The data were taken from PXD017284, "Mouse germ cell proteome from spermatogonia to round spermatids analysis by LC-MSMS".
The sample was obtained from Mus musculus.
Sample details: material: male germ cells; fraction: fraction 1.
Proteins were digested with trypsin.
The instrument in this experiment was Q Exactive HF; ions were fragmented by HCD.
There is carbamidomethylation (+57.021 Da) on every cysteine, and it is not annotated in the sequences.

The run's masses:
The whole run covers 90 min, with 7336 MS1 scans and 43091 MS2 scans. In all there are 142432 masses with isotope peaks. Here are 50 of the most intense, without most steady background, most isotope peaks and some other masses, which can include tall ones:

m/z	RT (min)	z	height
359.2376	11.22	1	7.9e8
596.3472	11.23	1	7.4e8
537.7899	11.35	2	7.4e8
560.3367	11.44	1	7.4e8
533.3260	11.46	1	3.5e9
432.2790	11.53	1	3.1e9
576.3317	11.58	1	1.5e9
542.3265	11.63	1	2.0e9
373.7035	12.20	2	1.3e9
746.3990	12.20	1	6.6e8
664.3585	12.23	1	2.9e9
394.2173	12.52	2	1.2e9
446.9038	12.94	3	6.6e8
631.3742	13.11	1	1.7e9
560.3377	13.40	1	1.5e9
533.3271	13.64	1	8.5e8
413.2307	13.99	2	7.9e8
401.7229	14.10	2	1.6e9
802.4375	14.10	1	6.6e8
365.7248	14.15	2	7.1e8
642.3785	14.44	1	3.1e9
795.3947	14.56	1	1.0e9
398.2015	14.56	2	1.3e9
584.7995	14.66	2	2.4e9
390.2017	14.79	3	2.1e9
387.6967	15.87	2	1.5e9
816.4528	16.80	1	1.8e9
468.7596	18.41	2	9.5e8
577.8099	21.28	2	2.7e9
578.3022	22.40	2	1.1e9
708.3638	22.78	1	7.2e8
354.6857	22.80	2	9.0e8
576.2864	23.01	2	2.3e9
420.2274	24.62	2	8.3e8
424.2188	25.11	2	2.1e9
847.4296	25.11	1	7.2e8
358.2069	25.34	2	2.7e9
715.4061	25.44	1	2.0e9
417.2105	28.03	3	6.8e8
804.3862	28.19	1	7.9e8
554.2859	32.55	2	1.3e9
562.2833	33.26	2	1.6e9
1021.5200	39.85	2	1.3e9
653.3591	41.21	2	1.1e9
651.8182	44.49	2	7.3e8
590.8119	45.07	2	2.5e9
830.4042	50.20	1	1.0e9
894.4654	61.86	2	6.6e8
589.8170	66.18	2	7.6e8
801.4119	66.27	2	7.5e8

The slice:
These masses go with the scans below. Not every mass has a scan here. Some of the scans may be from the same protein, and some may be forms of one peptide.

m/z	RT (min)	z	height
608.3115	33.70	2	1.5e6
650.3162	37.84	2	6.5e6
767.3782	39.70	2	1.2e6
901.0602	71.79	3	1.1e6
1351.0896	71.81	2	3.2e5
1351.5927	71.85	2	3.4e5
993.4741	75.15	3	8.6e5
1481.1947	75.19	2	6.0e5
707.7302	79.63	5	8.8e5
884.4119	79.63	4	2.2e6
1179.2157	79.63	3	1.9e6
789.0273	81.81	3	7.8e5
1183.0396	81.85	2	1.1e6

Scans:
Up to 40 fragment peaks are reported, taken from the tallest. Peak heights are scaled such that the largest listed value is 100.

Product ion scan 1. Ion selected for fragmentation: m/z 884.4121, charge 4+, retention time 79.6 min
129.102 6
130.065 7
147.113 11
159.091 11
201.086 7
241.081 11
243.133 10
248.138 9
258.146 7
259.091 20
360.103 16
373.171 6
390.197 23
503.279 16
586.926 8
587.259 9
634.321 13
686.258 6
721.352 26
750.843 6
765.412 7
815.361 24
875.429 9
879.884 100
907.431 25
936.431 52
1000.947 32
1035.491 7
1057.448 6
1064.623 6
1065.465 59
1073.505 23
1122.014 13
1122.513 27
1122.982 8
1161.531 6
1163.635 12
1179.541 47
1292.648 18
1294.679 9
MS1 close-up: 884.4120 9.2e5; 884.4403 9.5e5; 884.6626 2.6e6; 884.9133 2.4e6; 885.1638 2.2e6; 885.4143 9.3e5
Top candidate: HRDEVVAEHPDASGEEIEELLGSQWSMLNEK
Confidence: 0.99
Other contenders: none
Matched peaks:
- 129.102: y1-18
- 147.113: y1
- 159.091: immonium W
- 201.086: internal AE
- 241.081: internal EE-18
- 243.133: internal EI
- 258.146: y2-18
- 259.091: internal EE
- 373.171: y3-17
- 390.197: y3
- 503.279: y4
- 586.926: b16^3
- 587.259: b16^3 13C
- 634.321: y5
- 721.352: y6
- 750.843: b14^2
- 815.361: b15^2
- 879.884: b16^2
- 907.431: y7
- 936.431: b17^2
- 1000.947: b18^2
- 1035.491: y8
- 1065.465: b19^2
- 1073.505: b9
- 1122.014: b20^2
- 1122.513: y9
- 1161.531: y10-18
- 1179.541: y10

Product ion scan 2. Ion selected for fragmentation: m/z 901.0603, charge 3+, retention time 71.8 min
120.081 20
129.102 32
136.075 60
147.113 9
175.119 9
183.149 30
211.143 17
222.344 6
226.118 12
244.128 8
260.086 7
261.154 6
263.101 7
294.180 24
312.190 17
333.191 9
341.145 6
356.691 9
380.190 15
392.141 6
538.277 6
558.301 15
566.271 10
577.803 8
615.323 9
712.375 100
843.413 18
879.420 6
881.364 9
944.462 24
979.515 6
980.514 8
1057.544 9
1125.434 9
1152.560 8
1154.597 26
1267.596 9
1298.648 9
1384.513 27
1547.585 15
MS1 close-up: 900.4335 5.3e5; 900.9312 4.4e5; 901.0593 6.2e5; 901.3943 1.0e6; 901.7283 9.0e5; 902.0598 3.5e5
Top candidate: KMTEEFDEDSGDYPLTMPGPQWK
Confidence: 0.99
Other contenders: none
Matched peaks:
- 120.081: immonium F
- 129.102: y1-18
- 136.075: immonium Y
- 147.113: y1
- 183.149: internal PL-28
- 211.143: internal PL
- 226.118: internal PQ
- 260.086: internal DSG
- 263.101: internal FD
- 294.180: internal PLT-18
- 312.190: internal PLT
- 333.191: y2
- 356.691: y6^2
- 380.190: internal PGPQ
- 392.141: internal EFD
- 558.301: y4
- 566.271: internal PGPQW
- 577.803: y10^2
- 615.323: y5
- 712.375: y6
- 843.413: y7
- 881.364: b7
- 944.462: y8
- 1057.544: y9
- 1125.434: b9
- 1154.597: y10
- 1384.513: b12
- 1547.585: b13

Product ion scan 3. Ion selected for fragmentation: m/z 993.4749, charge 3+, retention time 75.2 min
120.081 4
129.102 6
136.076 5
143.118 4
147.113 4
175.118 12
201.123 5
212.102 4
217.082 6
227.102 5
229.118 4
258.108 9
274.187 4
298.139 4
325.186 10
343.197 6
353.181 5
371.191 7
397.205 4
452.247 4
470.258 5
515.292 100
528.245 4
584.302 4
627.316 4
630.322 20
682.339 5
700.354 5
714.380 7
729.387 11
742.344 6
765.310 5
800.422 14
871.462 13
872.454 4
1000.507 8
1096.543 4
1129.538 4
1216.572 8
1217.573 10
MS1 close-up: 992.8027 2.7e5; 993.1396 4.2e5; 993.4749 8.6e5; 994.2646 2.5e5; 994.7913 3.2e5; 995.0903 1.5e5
Top candidate: EAGIVTEPLGEM(ox)VDSSGASEEAAVDPGSVR picked at isotope +3
Confidence: 0.90
Other contenders: none
Matched peaks:
- 175.118: y1
- 201.123: internal VT
- 217.082: internal SE
- 227.102: internal EP
- 258.108: b3
- 274.187: y2
- 343.197: a4
- 353.181: b4-18
- 371.191: b4
- 397.205: internal EPLG
- 452.247: b5-18
- 470.258: b5
- 515.292: y5
- 630.322: y6
- 682.339: b7-18
- 700.354: b7
- 729.387: y7
- 800.422: y8
- 871.462: y9
- 1000.507: y10
- 1096.543: b11
- 1129.538: y11
- 1216.572: y12
- 1217.573: y12 13C

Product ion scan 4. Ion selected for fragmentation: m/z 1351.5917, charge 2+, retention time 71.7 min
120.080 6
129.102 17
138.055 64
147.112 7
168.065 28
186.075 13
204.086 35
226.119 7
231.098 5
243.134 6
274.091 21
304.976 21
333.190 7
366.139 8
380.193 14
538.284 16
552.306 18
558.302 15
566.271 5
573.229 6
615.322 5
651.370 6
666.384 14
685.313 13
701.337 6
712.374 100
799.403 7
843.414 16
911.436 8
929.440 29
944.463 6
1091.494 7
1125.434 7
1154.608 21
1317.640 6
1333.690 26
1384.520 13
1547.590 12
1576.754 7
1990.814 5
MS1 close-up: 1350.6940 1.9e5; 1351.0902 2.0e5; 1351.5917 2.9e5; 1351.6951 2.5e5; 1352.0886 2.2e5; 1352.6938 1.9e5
Top candidate: KMTEEFDEDSGDYPLTMPGPQWK picked at isotope +1
Confidence: 0.90
Other contenders: none
Matched peaks:
- 120.080: immonium F
- 129.102: y1-18
- 147.112: y1
- 333.190: y2
- 380.193: internal PGPQ
- 558.302: y4
- 566.271: internal PGPQW
- 615.322: y5
- 712.374: y6
- 843.414: y7
- 944.463: y8
- 1125.434: b9
- 1154.608: y10
- 1384.520: b12
- 1547.590: b13
- 1576.754: y14

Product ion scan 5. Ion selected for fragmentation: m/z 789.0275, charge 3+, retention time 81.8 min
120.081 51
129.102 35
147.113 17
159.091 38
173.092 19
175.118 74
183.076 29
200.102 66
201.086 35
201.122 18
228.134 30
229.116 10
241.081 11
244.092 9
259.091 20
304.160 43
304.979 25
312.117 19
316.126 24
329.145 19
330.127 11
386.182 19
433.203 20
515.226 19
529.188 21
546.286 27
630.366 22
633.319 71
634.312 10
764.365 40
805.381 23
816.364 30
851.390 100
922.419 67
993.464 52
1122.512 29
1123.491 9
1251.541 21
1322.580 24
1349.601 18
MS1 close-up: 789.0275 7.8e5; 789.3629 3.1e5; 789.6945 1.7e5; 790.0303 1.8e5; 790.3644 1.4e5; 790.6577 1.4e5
Top candidate: AQWEMGIVQAEEAASMSIEER
Confidence: 0.99
Other contenders: none
Matched peaks:
- 159.091: immonium W
- 173.092: internal AE-28
- 175.118: y1
- 183.076: b2-17
- 200.102: b2
- 201.086: internal AE
- 201.122: internal SI
- 228.134: internal VQ
- 241.081: internal EE-18
- 259.091: internal EE
- 304.160: y2
- 312.117: internal AEE-18
- 316.126: internal WE
- 329.145: internal QAE
- 330.127: internal AEE
- 386.182: b3
- 433.203: y3
- 515.226: b4
- 546.286: y4
- 633.319: y5
- 764.365: y6
- 816.364: b7
- 851.390: y7
- 922.419: y8
- 993.464: y9
- 1122.512: y10
- 1251.541: y11
- 1322.580: y12

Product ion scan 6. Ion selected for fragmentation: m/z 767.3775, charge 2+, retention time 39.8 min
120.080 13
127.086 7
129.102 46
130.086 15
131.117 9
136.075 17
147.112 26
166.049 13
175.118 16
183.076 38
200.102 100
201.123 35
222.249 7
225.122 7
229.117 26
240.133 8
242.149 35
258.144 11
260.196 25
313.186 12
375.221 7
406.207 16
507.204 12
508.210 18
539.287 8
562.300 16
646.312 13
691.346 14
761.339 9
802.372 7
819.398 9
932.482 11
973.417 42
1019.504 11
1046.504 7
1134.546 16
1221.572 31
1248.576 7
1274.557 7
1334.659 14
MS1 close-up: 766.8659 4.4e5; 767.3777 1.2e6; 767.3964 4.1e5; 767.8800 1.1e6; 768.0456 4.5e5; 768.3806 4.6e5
Top candidate: AQLSN(deam)SLQEGVMQK
Confidence: 0.99
Other contenders: none
Matched peaks:
- 129.102: y1-18
- 130.086: y1-17
- 147.112: y1
- 183.076: b2-17
- 200.102: b2
- 201.123: internal LS
- 242.149: internal QL
- 258.144: y2-17
- 313.186: b3
- 406.207: y3
- 562.300: y5
- 691.346: y6
- 802.372: y7-17
- 819.398: y7
- 932.482: y8
- 1019.504: y9
- 1134.546: y10
- 1221.572: y11
- 1334.659: y12

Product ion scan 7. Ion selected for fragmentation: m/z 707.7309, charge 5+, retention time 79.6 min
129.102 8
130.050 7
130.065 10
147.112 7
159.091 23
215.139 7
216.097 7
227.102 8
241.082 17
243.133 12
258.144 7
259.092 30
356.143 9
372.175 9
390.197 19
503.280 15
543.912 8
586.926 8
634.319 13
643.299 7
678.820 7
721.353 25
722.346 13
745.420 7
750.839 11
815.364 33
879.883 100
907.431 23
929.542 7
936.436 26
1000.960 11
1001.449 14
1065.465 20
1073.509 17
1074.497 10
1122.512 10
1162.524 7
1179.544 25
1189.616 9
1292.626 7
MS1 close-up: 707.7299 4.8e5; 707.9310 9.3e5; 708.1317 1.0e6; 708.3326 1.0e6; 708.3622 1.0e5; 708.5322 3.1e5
Same neutral mass as scan 1, at another charge and at about the same time. The peaks in common include scan 1's y1, y3, y4, y5, y6, y7, y9 and y10.
Top candidate: HRDEVVAEHPDASGEEIEELLGSQWSMLNEK
Confidence: 0.99
Other contenders: none
Matched peaks:
- 129.102: y1-18
- 147.112: y1
- 159.091: immonium W
- 215.139: internal EI-28
- 216.097: internal SQ
- 241.082: internal EE-18
- 243.133: internal EI
- 258.144: y2-18
- 259.092: internal EE
- 372.175: internal EEI
- 390.197: y3
- 503.280: y4
- 543.912: b15^3
- 586.926: b16^3
- 634.319: y5
- 643.299: b11^2
- 678.820: b12^2
- 721.353: y6
- 750.839: b14^2
- 815.364: b15^2
- 879.883: b16^2
- 907.431: y7
- 1065.465: b19^2
- 1073.509: b9
- 1122.512: y9
- 1162.524: y10-17
- 1179.544: y10
- 1292.626: y11

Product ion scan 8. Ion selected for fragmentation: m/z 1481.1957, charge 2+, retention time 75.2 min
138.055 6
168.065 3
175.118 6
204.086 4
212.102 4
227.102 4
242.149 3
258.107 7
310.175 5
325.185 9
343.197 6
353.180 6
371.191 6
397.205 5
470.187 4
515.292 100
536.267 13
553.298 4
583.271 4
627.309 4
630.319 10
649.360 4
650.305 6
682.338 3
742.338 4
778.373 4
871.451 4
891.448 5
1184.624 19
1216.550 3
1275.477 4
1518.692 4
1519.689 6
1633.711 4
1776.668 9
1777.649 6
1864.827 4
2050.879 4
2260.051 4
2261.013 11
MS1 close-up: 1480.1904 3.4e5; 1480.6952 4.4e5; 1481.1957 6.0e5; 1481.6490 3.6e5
Top candidate: EAGIVTEPLGEMVDSSGASEEAAVDPGSVR picked at isotope +2
Confidence: 0.90
Other contenders: none
Matched peaks:
- 175.118: y1
- 227.102: internal EP
- 242.149: internal AGI
- 258.107: b3
- 343.197: a4
- 353.180: b4-18
- 371.191: b4
- 397.205: internal EPLG
- 515.292: y5
- 553.298: b6-18
- 630.319: y6
- 682.338: b7-18
- 871.451: y9
- 1518.692: y16
- 1519.689: y16 13C
- 1633.711: y17
- 2260.051: y23

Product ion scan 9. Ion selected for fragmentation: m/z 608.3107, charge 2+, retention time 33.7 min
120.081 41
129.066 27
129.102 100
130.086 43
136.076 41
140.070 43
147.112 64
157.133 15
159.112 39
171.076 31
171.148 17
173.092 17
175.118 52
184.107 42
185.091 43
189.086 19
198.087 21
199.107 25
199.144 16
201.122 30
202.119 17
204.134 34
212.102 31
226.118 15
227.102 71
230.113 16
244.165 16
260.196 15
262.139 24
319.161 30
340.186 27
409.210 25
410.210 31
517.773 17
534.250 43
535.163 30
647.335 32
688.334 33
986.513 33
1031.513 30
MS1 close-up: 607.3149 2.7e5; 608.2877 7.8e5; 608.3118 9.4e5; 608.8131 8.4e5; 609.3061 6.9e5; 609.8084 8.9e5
Top candidate: QTPEILGSAN(deam)GK
Confidence: 0.98
Other contenders: none
Matched peaks:
- 129.102: y1-18
- 130.086: y1-17
- 147.112: y1
- 202.119: a2
- 204.134: y2
- 212.102: b2-18
- 230.113: b2
- 319.161: y3
- 340.186: internal PEI
- 534.250: y6
- 647.335: y7
- 986.513: y10

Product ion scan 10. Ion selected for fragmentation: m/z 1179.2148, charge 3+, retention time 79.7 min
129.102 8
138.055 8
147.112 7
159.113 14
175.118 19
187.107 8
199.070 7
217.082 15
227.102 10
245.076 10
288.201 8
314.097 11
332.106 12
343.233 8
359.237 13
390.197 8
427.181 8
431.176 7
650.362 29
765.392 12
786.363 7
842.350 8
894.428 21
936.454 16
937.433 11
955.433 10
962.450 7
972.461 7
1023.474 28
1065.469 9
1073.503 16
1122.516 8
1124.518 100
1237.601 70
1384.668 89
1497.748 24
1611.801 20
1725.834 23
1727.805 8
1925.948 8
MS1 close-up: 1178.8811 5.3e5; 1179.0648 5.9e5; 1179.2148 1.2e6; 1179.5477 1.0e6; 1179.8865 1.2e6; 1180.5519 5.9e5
Top candidate: HRDEVVAEHPDASGEEIEELLGSQWSMLNEK picked at isotope +1
Confidence: 0.60
Other contenders: none
Matched peaks:
- 129.102: y1-18
- 147.112: y1
- 390.197: y3
- 936.454: b8
- 1065.469: b19^2
- 1073.503: b9
- 1122.516: y9

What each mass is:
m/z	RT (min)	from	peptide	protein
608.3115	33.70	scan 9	QTPEILGSAN(deam)GK	Nsd2
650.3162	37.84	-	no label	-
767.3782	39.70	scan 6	AQLSN(deam)SLQEGVMQK	Nsd2
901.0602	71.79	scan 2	KMTEEFDEDSGDYPLTMPGPQWK	Stag1
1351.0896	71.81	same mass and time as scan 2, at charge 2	KMTEEFDEDSGDYPLTMPGPQWK	Stag1
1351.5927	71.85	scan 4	KMTEEFDEDSGDYPLTMPGPQWK picked at isotope +1	Stag1
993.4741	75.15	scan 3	EAGIVTEPLGEM(ox)VDSSGASEEAAVDPGSVR picked at isotope +3	Nsd2
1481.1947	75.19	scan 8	EAGIVTEPLGEMVDSSGASEEAAVDPGSVR picked at isotope +2	Nsd2
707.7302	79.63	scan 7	HRDEVVAEHPDASGEEIEELLGSQWSMLNEK	Nsd2
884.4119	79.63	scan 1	HRDEVVAEHPDASGEEIEELLGSQWSMLNEK	Nsd2
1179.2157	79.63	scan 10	HRDEVVAEHPDASGEEIEELLGSQWSMLNEK picked at isotope +1 (uncertain)	Nsd2, if the peptide is right
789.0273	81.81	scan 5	AQWEMGIVQAEEAASMSIEER	Nsd2
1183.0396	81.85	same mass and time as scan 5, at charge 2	AQWEMGIVQAEEAASMSIEER	Nsd2

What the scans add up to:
- Scans 1, 3, 5, 6, 7, 8 and 9: 5 peptides of Histone-lysine N-methyltransferase NSD2 (Nsd2, Q8BVE8). These scans cover residues 23-34, 51-64, 320-340, 362-391 and 467-497 of its 1365 residues. Scan 10 may belong here too.